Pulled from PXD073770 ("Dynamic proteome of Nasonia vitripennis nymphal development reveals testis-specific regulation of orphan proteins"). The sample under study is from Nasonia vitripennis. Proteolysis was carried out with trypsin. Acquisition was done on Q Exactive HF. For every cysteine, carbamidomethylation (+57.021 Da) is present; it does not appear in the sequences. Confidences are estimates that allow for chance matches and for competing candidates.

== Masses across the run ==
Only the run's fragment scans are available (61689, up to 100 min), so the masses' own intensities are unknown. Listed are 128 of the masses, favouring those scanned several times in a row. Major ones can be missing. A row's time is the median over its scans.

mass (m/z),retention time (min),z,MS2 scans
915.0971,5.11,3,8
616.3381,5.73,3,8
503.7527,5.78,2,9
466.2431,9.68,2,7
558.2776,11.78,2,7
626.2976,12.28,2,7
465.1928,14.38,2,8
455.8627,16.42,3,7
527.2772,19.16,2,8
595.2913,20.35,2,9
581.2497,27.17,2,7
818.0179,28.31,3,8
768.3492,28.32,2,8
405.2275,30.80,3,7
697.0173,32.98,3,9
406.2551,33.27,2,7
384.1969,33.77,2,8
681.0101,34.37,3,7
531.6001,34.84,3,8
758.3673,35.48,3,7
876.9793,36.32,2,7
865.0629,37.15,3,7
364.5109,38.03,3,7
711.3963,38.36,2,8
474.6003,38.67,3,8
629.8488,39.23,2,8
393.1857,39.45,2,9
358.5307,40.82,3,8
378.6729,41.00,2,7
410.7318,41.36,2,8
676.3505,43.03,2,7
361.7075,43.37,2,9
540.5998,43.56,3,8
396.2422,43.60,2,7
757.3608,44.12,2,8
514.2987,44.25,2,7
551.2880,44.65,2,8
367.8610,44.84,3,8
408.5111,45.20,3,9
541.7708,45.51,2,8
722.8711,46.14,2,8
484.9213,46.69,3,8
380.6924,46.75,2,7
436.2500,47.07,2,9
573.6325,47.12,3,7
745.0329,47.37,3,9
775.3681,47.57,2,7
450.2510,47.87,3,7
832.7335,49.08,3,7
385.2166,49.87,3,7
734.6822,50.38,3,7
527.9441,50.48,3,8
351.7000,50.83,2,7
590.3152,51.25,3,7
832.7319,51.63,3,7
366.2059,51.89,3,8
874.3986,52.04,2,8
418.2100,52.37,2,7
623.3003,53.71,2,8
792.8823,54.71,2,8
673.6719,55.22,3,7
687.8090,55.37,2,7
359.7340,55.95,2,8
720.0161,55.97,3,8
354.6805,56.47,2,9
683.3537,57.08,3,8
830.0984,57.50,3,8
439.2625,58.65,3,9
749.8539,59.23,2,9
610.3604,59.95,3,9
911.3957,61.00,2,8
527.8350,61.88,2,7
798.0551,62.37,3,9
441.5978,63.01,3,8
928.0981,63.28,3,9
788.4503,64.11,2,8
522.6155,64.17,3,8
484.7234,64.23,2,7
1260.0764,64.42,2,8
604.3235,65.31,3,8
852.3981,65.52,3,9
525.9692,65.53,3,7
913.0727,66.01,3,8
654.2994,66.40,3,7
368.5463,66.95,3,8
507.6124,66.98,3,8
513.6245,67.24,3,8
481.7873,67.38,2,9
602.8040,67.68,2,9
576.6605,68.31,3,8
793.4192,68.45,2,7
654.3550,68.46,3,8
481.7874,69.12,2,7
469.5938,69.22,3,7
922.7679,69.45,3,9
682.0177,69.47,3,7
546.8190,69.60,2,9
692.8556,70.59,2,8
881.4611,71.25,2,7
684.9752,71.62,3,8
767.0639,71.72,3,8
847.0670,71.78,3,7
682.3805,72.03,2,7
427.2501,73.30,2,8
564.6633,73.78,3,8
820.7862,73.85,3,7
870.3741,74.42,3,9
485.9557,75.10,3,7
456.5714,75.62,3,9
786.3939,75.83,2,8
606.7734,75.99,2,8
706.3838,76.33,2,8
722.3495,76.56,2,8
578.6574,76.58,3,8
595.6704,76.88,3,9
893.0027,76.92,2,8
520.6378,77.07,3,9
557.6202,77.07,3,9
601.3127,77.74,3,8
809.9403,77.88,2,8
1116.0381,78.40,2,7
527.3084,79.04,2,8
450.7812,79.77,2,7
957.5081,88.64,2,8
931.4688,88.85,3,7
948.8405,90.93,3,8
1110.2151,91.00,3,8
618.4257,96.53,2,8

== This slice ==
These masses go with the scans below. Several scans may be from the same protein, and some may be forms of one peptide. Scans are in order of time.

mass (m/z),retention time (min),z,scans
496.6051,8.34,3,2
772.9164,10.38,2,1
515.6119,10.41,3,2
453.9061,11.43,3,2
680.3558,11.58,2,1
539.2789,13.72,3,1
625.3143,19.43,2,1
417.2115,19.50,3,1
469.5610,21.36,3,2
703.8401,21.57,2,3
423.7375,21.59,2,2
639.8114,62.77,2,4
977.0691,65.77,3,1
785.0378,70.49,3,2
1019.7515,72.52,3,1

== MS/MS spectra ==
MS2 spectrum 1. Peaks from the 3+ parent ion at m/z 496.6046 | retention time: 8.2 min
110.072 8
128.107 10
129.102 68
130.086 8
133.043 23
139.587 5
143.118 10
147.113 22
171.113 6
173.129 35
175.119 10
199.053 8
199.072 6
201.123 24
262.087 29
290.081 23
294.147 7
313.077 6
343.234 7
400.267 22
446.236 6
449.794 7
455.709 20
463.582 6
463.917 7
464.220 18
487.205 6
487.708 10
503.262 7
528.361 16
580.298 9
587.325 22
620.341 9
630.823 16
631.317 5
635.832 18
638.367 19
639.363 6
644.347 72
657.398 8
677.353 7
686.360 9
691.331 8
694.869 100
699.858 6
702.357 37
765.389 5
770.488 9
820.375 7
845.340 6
Fragment ions:
  129.102 y1-H2O
  130.086 y1-NH3
  133.043 imm C(cam)
  147.113 y1
  173.129 a2
  201.123 b2
  400.267 y3
  449.794 y7²⁺
  463.582 y11³⁺
  463.917 y11³⁺ isotope
  528.361 y4
  587.325 y9²⁺
  635.832 y10-NH3²⁺
  644.347 y10²⁺
  657.398 y5
  686.360 y11-NH3²⁺
  694.869 y11²⁺
  770.488 y6
Call: VTNCDKLEKPRK, confident, 99%
From: a variant or close relative of Chitin-binding type-2 domain-containing protein (100122740, A0A7M7HDI1)

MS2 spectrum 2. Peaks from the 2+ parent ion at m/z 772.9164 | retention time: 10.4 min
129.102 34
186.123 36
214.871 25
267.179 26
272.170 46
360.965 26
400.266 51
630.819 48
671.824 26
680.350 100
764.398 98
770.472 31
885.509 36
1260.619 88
Fragment ions:
  186.123 b2
  267.179 b3-H2O
  272.170 y2
  400.266 y3
  630.819 y10²⁺
  680.350 y11²⁺
  764.398 parent-NH3²⁺
  770.472 y6
  885.509 y7
  1260.619 y10
Call: GKVTNCDKLEKPR, probable, 90%
From: a variant or close relative of Chitin-binding type-2 domain-containing protein (100122740, A0A7M7HDI1)

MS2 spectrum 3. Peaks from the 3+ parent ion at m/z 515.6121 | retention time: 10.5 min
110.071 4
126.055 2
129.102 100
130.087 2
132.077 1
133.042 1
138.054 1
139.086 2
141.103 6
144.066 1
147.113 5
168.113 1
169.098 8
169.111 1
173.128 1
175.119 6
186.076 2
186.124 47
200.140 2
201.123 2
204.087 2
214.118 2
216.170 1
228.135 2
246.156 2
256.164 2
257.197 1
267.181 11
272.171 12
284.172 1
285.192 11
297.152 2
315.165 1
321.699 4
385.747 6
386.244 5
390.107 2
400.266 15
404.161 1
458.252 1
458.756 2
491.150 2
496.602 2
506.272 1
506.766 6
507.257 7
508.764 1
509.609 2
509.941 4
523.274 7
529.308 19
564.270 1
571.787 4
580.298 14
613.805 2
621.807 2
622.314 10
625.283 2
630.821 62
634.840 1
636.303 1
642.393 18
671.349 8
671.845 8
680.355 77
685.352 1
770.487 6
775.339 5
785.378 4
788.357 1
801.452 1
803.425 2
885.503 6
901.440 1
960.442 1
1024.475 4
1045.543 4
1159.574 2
Same neutral mass as scan 2, in a different charge state and at about the same time. The peaks in common include that scan's b2, y2, y3, y6, y10²⁺ and y11²⁺.
Fragment ions:
  133.042 imm C(cam)
  168.113 b2-H2O
  169.098 b2-NH3
  173.128 int. VT-CO
  175.119 y1
  186.124 b2
  201.123 int. VT
  257.197 a3
  267.181 b3-H2O
  272.171 y2
  285.192 b3
  315.165 int. VTN
  321.699 y5²⁺
  385.747 y6²⁺
  386.244 b4
  390.107 int. NCD
  400.266 y3
  404.161 int. CDK
  496.602 y12³⁺
  508.764 b9²⁺
  509.609 parent-H2O³⁺
  509.941 parent-NH3³⁺
  523.274 y8²⁺
  529.308 y4
  571.787 y9-NH3²⁺
  580.298 y9²⁺
  622.314 y10-NH3²⁺
  630.821 y10²⁺
  642.393 y5
  671.349 y11-H2O²⁺
  671.845 y11-NH3²⁺
  680.355 y11²⁺
  770.487 y6
  775.339 b7
  1045.543 y8
Call: GKVTNCDKLEKPR, confident, 99%
From: a variant or close relative of Chitin-binding type-2 domain-containing protein (100122740, A0A7M7HDI1)

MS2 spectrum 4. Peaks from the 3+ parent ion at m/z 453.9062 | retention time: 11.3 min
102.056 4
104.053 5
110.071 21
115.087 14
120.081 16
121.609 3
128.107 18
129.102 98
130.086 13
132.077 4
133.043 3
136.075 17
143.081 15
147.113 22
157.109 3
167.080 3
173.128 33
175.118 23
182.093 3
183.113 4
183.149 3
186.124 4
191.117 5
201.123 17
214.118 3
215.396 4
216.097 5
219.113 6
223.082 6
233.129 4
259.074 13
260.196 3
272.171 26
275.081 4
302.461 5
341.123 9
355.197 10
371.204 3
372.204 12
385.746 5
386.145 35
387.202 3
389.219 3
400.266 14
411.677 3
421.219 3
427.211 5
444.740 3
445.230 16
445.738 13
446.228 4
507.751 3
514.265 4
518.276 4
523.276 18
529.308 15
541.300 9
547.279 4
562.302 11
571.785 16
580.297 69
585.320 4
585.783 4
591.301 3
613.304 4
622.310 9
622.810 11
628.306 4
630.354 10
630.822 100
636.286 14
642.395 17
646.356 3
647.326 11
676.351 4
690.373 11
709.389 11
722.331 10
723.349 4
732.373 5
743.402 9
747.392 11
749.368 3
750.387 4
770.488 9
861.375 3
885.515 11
Compared with scan 1, this peptide measures about 128.10 Da lighter. Shared peaks include scan 1's b2. Moved by the same mass, divided by the ion's charge: scan 1's y3 to 272.171 (y2 here), y4 to 400.266 (y3 here), y5 to 529.308 (y4 here), y6 to 642.395 (y5 here), y7²⁺ to 385.746 (y6²⁺ here).
Fragment ions:
  102.056 imm E
  133.043 imm C(cam)
  157.109 y1-H2O
  173.128 a2
  175.118 y1
  183.113 b2-H2O
  201.123 b2
  272.171 y2
  355.197 int. EKP
  385.746 y6²⁺
  387.202 y9³⁺
  400.266 y3
  523.276 y8²⁺
  529.308 y4
  571.785 y9-NH3²⁺
  580.297 y9²⁺
  622.310 y10-NH3²⁺
  622.810 y10-NH3²⁺ isotope
  630.822 y10²⁺
  642.395 y5
  770.488 y6
  885.515 y7
Call: VTNCDKLEKPR, confident, 99%
From: a variant or close relative of Chitin-binding type-2 domain-containing protein (100122740, A0A7M7HDI1)

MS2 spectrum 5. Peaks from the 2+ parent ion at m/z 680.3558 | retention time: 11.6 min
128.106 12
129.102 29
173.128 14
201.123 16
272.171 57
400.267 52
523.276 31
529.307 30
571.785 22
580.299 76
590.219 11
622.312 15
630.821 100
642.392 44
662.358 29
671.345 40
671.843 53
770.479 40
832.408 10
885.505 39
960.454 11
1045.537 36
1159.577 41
The same neutral mass as scan 4, in a different charge state and at about the same time. Recurring here: that scan's y3, y4, y5, y6, y7, y8²⁺, y9²⁺ and y10²⁺.
Fragment ions:
  173.128 a2
  201.123 b2
  272.171 y2
  400.267 y3
  523.276 y8²⁺
  529.307 y4
  571.785 y9-NH3²⁺
  580.299 y9²⁺
  590.219 b5
  622.312 y10-NH3²⁺
  630.821 y10²⁺
  642.392 y5
  671.345 parent-H2O²⁺
  671.843 parent-NH3²⁺
  770.479 y6
  885.505 y7
  960.454 b8
  1045.537 y8
  1159.577 y9
Call: VTNCDKLEKPR, confident, 99%
From: a variant or close relative of Chitin-binding type-2 domain-containing protein (100122740, A0A7M7HDI1)

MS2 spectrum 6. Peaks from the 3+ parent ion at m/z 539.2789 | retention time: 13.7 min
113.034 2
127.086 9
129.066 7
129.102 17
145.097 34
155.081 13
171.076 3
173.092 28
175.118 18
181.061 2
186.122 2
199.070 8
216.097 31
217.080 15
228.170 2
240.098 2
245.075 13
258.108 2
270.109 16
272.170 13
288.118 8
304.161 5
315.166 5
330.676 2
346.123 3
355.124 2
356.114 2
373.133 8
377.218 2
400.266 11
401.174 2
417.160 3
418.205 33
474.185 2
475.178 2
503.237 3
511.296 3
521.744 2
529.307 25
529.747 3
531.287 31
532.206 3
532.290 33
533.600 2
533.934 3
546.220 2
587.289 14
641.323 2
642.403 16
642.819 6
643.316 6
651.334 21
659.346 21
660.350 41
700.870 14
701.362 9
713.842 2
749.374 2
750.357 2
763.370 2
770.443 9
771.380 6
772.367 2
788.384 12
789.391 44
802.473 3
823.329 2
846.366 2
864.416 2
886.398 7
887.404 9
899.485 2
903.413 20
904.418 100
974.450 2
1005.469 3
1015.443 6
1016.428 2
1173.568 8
Fragment ions:
  175.118 y1
  199.070 b2-NH3
  216.097 b2
  272.170 y2
  315.166 b3
  377.218 y6-NH3²⁺
  400.266 y3
  511.296 y4-H2O
  521.744 y8-NH3²⁺
  529.307 y4
  533.600 parent-NH3³⁺
  533.934 parent-NH3³⁺ isotope
  587.289 y9²⁺
  642.403 y5
  642.819 y10-NH3²⁺
  643.316 y10-NH3²⁺ isotope
  651.334 y10²⁺
  700.870 y11²⁺
  749.374 y12-NH3²⁺
  770.443 y6
  846.366 b7
  899.485 y7
  974.450 b8
  1173.568 y9
Call: TNVKNCEQLEKPR, confident, 99%
From: Chitin-binding type-2 domain-containing protein (100122740, A0A7M7HDI1)
Likely co-fragmented peptide: ATDEQINER (2+, m/z 538.25): b2 173.092, b3 288.118, y2 304.161, b4 417.160, y3 418.205, y4 531.287, y5 659.346, y6 788.384, y7 903.413

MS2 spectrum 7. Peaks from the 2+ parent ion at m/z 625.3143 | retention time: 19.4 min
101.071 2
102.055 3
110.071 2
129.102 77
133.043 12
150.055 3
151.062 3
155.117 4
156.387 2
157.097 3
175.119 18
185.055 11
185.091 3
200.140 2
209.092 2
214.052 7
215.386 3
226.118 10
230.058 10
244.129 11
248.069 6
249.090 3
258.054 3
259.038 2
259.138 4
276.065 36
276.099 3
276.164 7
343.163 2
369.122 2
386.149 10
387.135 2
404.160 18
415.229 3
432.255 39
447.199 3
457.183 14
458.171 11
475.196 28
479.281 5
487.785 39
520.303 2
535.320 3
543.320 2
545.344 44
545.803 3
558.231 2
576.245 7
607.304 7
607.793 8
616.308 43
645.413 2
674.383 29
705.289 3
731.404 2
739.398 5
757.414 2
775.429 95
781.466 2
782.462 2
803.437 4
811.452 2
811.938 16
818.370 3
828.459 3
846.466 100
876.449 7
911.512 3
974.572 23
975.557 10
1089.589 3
Fragment ions:
  102.055 imm E
  129.102 int. GV-CO
  133.043 a1
  157.097 int. GV
  175.119 y1
  200.140 int. KA
  244.129 int. DK
  248.069 a2
  258.054 b2-H2O
  259.138 y2-NH3
  276.065 b2
  276.164 y2
  386.149 b3-H2O
  387.135 b3-NH3
  404.160 b3
  415.229 y4-NH3
  432.255 y4
  447.199 a4
  457.183 b4-H2O
  458.171 b4-NH3
  475.196 b4
  487.785 y9²⁺
  545.344 y5
  558.231 b5-H2O
  576.245 b5
  616.308 parent-H2O²⁺
  674.383 y6
  705.289 b6
  757.414 y7-H2O
  775.429 y7
  818.370 b7
  828.459 y8-H2O
  846.466 y8
  1089.589 y10
Call: CDKATEIGVTR, confident, 99%
From: Chitin-binding type-2 domain-containing protein (100122740, A0A7M7HDI1)

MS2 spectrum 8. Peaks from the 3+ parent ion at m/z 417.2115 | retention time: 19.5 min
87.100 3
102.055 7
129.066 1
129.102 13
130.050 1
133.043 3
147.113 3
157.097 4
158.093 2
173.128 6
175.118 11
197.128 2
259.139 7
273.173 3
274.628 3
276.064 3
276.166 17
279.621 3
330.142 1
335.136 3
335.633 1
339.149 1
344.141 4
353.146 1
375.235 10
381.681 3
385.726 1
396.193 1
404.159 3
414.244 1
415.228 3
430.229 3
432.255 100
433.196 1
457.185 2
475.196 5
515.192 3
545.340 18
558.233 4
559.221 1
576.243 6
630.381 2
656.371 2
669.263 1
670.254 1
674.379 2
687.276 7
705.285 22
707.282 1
Same neutral mass as scan 7, in a different charge state and at about the same time. Recurring here: scan 7's b4, b5, b6, y1, y2, y4, y5 and y6.
Fragment ions:
  102.055 imm E
  129.102 int. GV-CO
  133.043 a1
  157.097 int. GV
  158.093 y1-NH3
  175.118 y1
  259.139 y2-NH3
  273.173 y5²⁺
  276.064 b2
  276.166 y2
  279.621 b5-H2O²⁺
  344.141 b6-H2O²⁺
  353.146 b6²⁺
  375.235 y3
  404.159 b3
  414.244 y4-H2O
  415.228 y4-NH3
  430.229 int. KATE
  432.255 y4
  457.185 b4-H2O
  475.196 b4
  545.340 y5
  558.233 b5-H2O
  559.221 b5-NH3
  576.243 b5
  656.371 y6-H2O
  674.379 y6
  687.276 b6-H2O
  705.285 b6
Call: CDKATEIGVTR, confident, 99%
From: Chitin-binding type-2 domain-containing protein (100122740, A0A7M7HDI1)

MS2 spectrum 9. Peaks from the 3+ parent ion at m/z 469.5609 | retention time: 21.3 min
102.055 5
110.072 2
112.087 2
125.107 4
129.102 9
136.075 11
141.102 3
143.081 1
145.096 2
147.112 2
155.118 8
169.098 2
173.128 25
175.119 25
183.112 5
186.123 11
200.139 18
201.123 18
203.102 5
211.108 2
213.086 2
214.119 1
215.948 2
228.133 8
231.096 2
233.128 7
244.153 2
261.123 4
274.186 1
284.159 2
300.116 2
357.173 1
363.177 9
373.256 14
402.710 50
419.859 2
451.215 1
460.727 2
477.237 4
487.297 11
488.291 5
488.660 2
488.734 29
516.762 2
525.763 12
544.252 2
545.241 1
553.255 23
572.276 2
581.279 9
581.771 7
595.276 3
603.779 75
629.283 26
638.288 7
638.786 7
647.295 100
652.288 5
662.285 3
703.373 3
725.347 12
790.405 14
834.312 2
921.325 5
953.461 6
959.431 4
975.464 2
Fragment ions:
  102.055 imm E
  112.087 imm R-NH3
  173.128 a2
  175.119 y1
  183.112 b2-H2O
  201.123 b2
  203.102 int. TE-CO
  213.086 int. TE-H2O
  231.096 int. TE
  274.186 y2
  284.159 b3-H2O
  373.256 y3
  402.710 y6²⁺
  451.215 y7-H2O²⁺
  488.734 y8²⁺
  544.252 y9-H2O²⁺
  553.255 y9²⁺
  603.779 y10²⁺
  638.288 y11-H2O²⁺
  638.786 y11-NH3²⁺
  647.295 y11²⁺
  959.431 y8-NH3
Call: LSTEGDCRDVVR, confident, 99%
From: Chitin-binding type-2 domain-containing protein (100122740, A0A7M7HDI1)

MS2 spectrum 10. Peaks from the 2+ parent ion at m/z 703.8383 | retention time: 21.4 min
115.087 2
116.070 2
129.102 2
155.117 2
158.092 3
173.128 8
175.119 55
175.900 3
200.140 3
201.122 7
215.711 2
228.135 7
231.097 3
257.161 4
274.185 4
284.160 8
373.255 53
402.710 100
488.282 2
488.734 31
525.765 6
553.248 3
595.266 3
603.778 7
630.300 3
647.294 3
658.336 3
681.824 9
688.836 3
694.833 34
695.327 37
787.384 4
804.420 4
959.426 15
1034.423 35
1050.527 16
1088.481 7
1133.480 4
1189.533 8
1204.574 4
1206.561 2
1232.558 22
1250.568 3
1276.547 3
Same neutral mass as scan 9, at another charge and at about the same time. The peaks in common include that scan's y1, y2, y3, y6²⁺, y8²⁺, y9²⁺, y10²⁺ and y11²⁺.
Fragment ions:
  158.092 y1-NH3
  173.128 a2
  175.119 y1
  201.122 b2
  231.097 int. TE
  257.161 y2-NH3
  274.185 y2
  284.160 b3-H2O
  373.255 y3
  402.710 y6²⁺
  488.282 y4
  488.734 y8²⁺
  553.248 y9²⁺
  595.266 y10-NH3²⁺
  603.778 y10²⁺
  647.294 y11²⁺
  694.833 parent-H2O²⁺
  695.327 parent-NH3²⁺
  787.384 y6-NH3
  804.420 y6
  959.426 y8-NH3
  1034.423 b9
  1088.481 y9-NH3
  1133.480 b10
  1189.533 y10-NH3
  1206.561 y10
  1232.558 b11
  1276.547 y11-NH3
Call: LSTEGDCRDVVR, confident, 99%
From: Chitin-binding type-2 domain-containing protein (100122740, A0A7M7HDI1)

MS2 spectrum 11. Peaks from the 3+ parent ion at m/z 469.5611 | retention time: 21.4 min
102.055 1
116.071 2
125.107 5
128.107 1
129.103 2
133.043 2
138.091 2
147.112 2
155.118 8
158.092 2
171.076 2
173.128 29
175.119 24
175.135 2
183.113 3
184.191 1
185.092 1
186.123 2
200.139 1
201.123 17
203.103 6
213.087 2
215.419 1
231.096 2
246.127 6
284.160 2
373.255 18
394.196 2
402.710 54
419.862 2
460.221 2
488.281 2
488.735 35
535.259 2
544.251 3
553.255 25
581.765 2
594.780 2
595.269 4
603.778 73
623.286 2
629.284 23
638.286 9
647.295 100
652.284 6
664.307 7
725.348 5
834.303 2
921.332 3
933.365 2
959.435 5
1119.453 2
The same neutral mass as scan 10, in a different charge state and at about the same time. Recurring here: that scan's y1, y3, y4, y6²⁺, y8²⁺, y9²⁺, y10²⁺ and y11²⁺.
Fragment ions:
  102.055 imm E
  133.043 imm C(cam)
  158.092 y1-NH3
  173.128 a2
  175.119 y1
  183.113 b2-H2O
  201.123 b2
  203.103 int. TE-CO
  213.087 int. TE-H2O
  231.096 int. TE
  284.160 b3-H2O
  373.255 y3
  394.196 y6-NH3²⁺
  402.710 y6²⁺
  460.221 y7²⁺
  488.281 y4
  488.735 y8²⁺
  544.251 y9-H2O²⁺
  553.255 y9²⁺
  594.780 y10-H2O²⁺
  595.269 y10-NH3²⁺
  603.778 y10²⁺
  638.286 y11-H2O²⁺
  647.295 y11²⁺
  959.435 y8-NH3
Call: LSTEGDCRDVVR, confident, 99%
From: Chitin-binding type-2 domain-containing protein (100122740, A0A7M7HDI1)

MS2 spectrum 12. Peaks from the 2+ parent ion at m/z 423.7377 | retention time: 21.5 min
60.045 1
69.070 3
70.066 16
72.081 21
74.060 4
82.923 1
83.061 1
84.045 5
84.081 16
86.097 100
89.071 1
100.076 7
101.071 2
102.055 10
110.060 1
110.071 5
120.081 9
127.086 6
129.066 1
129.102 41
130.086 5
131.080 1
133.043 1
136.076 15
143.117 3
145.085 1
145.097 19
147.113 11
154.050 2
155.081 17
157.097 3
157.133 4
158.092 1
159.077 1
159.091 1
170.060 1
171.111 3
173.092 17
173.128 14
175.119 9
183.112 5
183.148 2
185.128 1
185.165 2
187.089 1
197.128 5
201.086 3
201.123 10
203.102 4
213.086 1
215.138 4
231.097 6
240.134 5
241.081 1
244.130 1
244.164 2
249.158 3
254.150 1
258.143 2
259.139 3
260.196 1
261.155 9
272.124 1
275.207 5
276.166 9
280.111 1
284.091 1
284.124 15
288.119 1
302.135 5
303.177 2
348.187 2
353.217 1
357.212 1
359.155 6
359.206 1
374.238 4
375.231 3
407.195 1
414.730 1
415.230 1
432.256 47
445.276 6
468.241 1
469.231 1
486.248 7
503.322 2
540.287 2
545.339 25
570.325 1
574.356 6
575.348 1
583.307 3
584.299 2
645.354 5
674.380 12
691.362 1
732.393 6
Compared with scan 8, this peptide measures about 403.15 Da lighter. Shared peaks include scan 8's y1, y2, y3, y4, y5 and y6. Shifted by that mass: that scan's b5 to 173.092 (b2 here), b6 to 302.135 (b3 here).
Fragment ions:
  72.081 imm V
  74.060 imm T
  84.045 imm E-H2O
  86.097 imm L/I
  102.055 imm E
  129.102 int. GV-CO
  143.117 int. IG-CO
  145.097 a2
  155.081 b2-H2O
  157.097 int. GV
  158.092 y1-NH3
  171.111 int. IG
  173.092 b2
  173.128 int. VT-CO
  175.119 y1
  183.112 int. VT-H2O
  201.123 int. VT
  203.102 int. TE-CO
  213.086 int. TE-H2O
  231.097 int. TE
  240.134 int. GVT-H2O
  258.143 int. GVT
  259.139 y2-NH3
  276.166 y2
  284.124 b3-H2O
  302.135 b3
  375.231 y3
  414.730 parent-H2O²⁺
  432.256 y4
  545.339 y5
  674.380 y6
Call: ATEIGVTR, confident, 99%
From: Chitin-binding type-2 domain-containing protein (100122740, A0A7M7HDI1)

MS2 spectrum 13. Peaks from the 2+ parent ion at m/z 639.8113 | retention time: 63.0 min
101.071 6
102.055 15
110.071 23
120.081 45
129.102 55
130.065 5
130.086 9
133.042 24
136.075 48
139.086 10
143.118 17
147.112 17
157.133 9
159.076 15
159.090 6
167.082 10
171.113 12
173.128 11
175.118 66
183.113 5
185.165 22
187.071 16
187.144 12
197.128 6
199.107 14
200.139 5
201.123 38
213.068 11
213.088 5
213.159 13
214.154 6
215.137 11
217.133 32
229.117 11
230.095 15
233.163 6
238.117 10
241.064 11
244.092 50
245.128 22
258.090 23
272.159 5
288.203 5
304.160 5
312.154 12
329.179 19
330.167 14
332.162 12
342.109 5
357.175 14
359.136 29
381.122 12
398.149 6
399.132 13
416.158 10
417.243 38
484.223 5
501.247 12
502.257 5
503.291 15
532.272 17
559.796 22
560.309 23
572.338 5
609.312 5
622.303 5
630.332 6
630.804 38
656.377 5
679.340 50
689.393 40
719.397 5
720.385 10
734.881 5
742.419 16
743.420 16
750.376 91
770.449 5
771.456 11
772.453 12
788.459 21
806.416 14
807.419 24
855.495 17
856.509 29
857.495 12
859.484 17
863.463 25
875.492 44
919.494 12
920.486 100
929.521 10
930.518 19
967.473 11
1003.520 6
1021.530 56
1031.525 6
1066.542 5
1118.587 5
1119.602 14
Fragment ions:
  102.055 imm E
  120.081 imm F
  133.042 a1
  175.118 y1
  230.095 a2
  258.090 b2
  272.159 int. TGL
  304.160 y2
  359.136 b3
  398.149 b4-H2O
  416.158 b4
  417.243 y3
  502.257 y9-H2O²⁺
  532.272 y4
  559.796 y10²⁺
  630.804 parent-H2O²⁺
  679.340 y5
  750.376 y6
  863.463 y7
  920.486 y8
  1003.520 y9-H2O
  1021.530 y9
  1118.587 y10
Call: CPTGLAFDIER, confident, 99%
From: Chitin-binding type-2 domain-containing protein (100122740, A0A7M7HDI1)

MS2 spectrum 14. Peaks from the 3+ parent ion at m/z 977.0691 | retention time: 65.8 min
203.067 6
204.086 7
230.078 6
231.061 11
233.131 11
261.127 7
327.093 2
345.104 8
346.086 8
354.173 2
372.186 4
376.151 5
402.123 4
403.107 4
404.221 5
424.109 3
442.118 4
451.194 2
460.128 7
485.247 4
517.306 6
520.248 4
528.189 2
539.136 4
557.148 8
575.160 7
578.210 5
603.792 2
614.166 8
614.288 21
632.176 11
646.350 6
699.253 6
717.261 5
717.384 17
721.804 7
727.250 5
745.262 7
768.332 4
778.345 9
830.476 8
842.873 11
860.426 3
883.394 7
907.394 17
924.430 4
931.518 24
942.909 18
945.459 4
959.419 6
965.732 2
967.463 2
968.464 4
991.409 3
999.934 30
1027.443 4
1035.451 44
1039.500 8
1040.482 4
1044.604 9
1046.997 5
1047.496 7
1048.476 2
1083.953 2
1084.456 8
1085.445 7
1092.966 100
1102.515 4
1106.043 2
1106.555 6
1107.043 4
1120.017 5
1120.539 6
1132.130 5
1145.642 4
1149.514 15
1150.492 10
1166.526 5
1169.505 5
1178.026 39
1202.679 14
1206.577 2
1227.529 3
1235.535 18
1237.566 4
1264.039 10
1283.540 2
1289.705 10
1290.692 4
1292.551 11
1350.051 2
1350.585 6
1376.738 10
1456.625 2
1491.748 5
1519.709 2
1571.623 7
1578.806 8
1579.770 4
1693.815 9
Fragment ions:
  203.067 a2
  230.078 int. DGG
  231.061 b2
  345.104 int. DDGG
  346.086 b3
  403.107 b4
  442.118 b5-H2O
  460.128 b5
  485.247 y3
  520.248 y8²⁺
  557.148 b6-H2O
  575.160 b6
  614.166 b7-H2O
  614.288 y4
  632.176 b7
  721.804 y11²⁺
  727.250 b8-H2O
  745.262 b8
  768.332 y6-H2O
  778.345 y12²⁺
  842.873 y13²⁺
  883.394 y7
  907.394 y14²⁺
  942.909 y15²⁺
  991.409 y16-NH3²⁺
  999.934 y16²⁺
  1035.451 y17²⁺
  1039.500 y8
  1083.953 y18-H2O²⁺
  1084.456 y18-NH3²⁺
  1092.966 y18²⁺
  1149.514 y19²⁺
  1169.505 y20-NH3²⁺
  1178.026 y20²⁺
  1235.535 y21²⁺
  1264.039 y22²⁺
  1283.540 y23-H2O²⁺
  1292.551 y23²⁺
  1350.051 y24²⁺
Call: DDDGGDGIDANAEELCQDRPGDEYFR, confident, 99%
From: Chitin-binding type-2 domain-containing protein (100122740, A0A7M7HDI1)

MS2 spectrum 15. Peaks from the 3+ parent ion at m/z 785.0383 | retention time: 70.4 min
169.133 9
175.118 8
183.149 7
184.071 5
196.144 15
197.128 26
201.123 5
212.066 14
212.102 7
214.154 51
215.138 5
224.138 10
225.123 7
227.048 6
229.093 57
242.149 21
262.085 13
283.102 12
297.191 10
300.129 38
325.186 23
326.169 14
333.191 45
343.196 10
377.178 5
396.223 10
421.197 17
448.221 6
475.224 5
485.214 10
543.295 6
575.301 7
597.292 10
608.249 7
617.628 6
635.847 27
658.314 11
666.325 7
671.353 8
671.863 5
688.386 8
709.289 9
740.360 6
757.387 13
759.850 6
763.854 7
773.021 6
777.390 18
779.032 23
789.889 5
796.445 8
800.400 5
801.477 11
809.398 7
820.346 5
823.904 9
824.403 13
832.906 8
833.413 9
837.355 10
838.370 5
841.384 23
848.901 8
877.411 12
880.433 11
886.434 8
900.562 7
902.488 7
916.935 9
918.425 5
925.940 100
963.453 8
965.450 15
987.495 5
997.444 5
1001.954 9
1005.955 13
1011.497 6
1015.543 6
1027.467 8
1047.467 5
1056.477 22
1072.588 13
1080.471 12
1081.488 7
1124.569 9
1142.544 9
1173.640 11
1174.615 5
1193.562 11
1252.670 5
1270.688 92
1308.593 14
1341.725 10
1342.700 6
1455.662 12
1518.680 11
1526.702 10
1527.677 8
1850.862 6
Fragment ions:
  197.128 int. IT-H2O
  212.102 int. PGG
  214.154 a2
  215.138 int. IT
  224.138 b2-H2O
  225.123 b2-NH3
  242.149 b2
  262.085 int. TC
  325.186 b3-H2O
  326.169 b3-NH3
  333.191 y2
  343.196 b3
  396.223 int. PGGLA
  448.221 y3
  485.214 b4-H2O
  543.295 int. PGGLAF
  597.292 y9²⁺
  608.249 y4
  709.289 y5
  763.854 y12²⁺
  779.032 parent-H2O³⁺
  809.398 b8-H2O
  837.355 y6
  848.901 y14²⁺
  877.411 y15²⁺
  880.433 b9-H2O
  916.935 y16-H2O²⁺
  925.940 y16²⁺
  965.450 y7
  997.444 y17-NH3²⁺
  1001.954 b18-H2O²⁺
  1005.955 y17²⁺
  1047.467 y18-H2O²⁺
  1056.477 y18²⁺
  1080.471 y8
  1142.544 b11-H2O
  1193.562 y9
  1308.593 y10
  1455.662 y11
  1526.702 y12
  1850.862 y16
Call: QITCPGGLAFDLDKQTCDWK, confident, 99%
From: a variant or close relative of Chitin-binding type-2 domain-containing protein (100122740, A0A7M7HDI1)

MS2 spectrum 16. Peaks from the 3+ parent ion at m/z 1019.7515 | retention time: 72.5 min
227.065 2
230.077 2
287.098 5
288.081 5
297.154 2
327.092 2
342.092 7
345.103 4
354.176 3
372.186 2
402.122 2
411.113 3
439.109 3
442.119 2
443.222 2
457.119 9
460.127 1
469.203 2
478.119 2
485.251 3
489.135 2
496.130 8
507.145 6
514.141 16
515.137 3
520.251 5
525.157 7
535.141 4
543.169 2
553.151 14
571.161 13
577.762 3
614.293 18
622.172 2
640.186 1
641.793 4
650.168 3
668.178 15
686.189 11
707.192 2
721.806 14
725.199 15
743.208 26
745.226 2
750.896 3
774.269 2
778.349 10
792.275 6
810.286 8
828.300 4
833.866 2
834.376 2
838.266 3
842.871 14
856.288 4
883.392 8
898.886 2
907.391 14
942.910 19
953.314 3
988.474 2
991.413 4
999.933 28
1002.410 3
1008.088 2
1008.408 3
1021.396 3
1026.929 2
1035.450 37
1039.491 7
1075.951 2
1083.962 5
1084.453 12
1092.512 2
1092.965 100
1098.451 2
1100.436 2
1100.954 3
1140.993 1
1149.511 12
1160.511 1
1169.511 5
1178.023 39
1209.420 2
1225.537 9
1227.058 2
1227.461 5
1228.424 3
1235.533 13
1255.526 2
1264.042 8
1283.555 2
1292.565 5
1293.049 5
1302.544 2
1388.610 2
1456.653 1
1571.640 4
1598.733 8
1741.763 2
Against scan 14, this peptide measures about 128.05 Da heavier. The peaks in common include scan 14's y16²⁺, y17²⁺, y18²⁺, y19²⁺, y20²⁺, y21²⁺, y22²⁺ and y23²⁺.
Fragment ions:
  227.065 b2-NH3
  230.077 int. DGG
  287.098 int. GGDG
  288.081 int. DDG
  342.092 b3-NH3
  345.103 int. DDGG
  457.119 b4-NH3
  485.251 y3
  514.141 b5-NH3
  520.251 y8²⁺
  571.161 b6-NH3
  577.762 y9²⁺
  614.293 y4
  641.793 y10²⁺
  686.189 b7-NH3
  721.806 y11²⁺
  743.208 b8-NH3
  778.349 y12²⁺
  833.866 y13-H2O²⁺
  834.376 y13-H2O²⁺ isotope
  842.871 y13²⁺
  856.288 b9-NH3
  883.392 y7
  898.886 y14-NH3²⁺
  907.391 y14²⁺
  942.910 y15²⁺
  991.413 y16-NH3²⁺
  999.933 y16²⁺
  1026.929 y17-NH3²⁺
  1035.450 y17²⁺
  1039.491 y8
  1083.962 y18-H2O²⁺
  1084.453 y18-NH3²⁺
  1092.965 y18²⁺
  1140.993 y19-NH3²⁺
  1149.511 y19²⁺
  1169.511 y20-NH3²⁺
  1178.023 y20²⁺
  1235.533 y21²⁺
  1255.526 y22-NH3²⁺
  1264.042 y22²⁺
  1283.555 y23-H2O²⁺
  1292.565 y23²⁺
Call: QDDDGGDGIDANAEELCQDRPGDEYFR, confident, 99%
From: Chitin-binding type-2 domain-containing protein (100122740, A0A7M7HDI1)

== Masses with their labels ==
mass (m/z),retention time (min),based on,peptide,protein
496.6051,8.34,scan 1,VTNCDKLEKPRK,a variant or close relative of Chitin-binding type-2 domain-containing protein (A0A7M7HDI1)
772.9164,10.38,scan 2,GKVTNCDKLEKPR,a variant or close relative of Chitin-binding type-2 domain-containing protein (A0A7M7HDI1)
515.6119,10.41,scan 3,GKVTNCDKLEKPR,a variant or close relative of Chitin-binding type-2 domain-containing protein (A0A7M7HDI1)
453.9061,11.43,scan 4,VTNCDKLEKPR,a variant or close relative of Chitin-binding type-2 domain-containing protein (A0A7M7HDI1)
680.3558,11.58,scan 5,VTNCDKLEKPR,a variant or close relative of Chitin-binding type-2 domain-containing protein (A0A7M7HDI1)
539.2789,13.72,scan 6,TNVKNCEQLEKPR,Chitin-binding type-2 domain-containing protein (A0A7M7HDI1)
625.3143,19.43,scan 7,CDKATEIGVTR,Chitin-binding type-2 domain-containing protein (A0A7M7HDI1)
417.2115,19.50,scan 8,CDKATEIGVTR,Chitin-binding type-2 domain-containing protein (A0A7M7HDI1)
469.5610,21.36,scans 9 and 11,LSTEGDCRDVVR,Chitin-binding type-2 domain-containing protein (A0A7M7HDI1)
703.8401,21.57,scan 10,LSTEGDCRDVVR,Chitin-binding type-2 domain-containing protein (A0A7M7HDI1)
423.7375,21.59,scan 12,ATEIGVTR,Chitin-binding type-2 domain-containing protein (A0A7M7HDI1)
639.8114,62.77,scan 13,CPTGLAFDIER,Chitin-binding type-2 domain-containing protein (A0A7M7HDI1)
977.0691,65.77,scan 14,DDDGGDGIDANAEELCQDRPGDEYFR,Chitin-binding type-2 domain-containing protein (A0A7M7HDI1)
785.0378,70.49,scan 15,QITCPGGLAFDLDKQTCDWK,a variant or close relative of Chitin-binding type-2 domain-containing protein (A0A7M7HDI1)
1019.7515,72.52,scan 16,QDDDGGDGIDANAEELCQDRPGDEYFR,Chitin-binding type-2 domain-containing protein (A0A7M7HDI1)

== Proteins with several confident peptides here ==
- Scans 1, 2, 3, 4, 5, 6, 7, 8, 9, 10, 11, 12, 13, 14, 15 and 16: 11 peptides of Chitin-binding type-2 domain-containing protein (100122740, A0A7M7HDI1) or of its close relatives.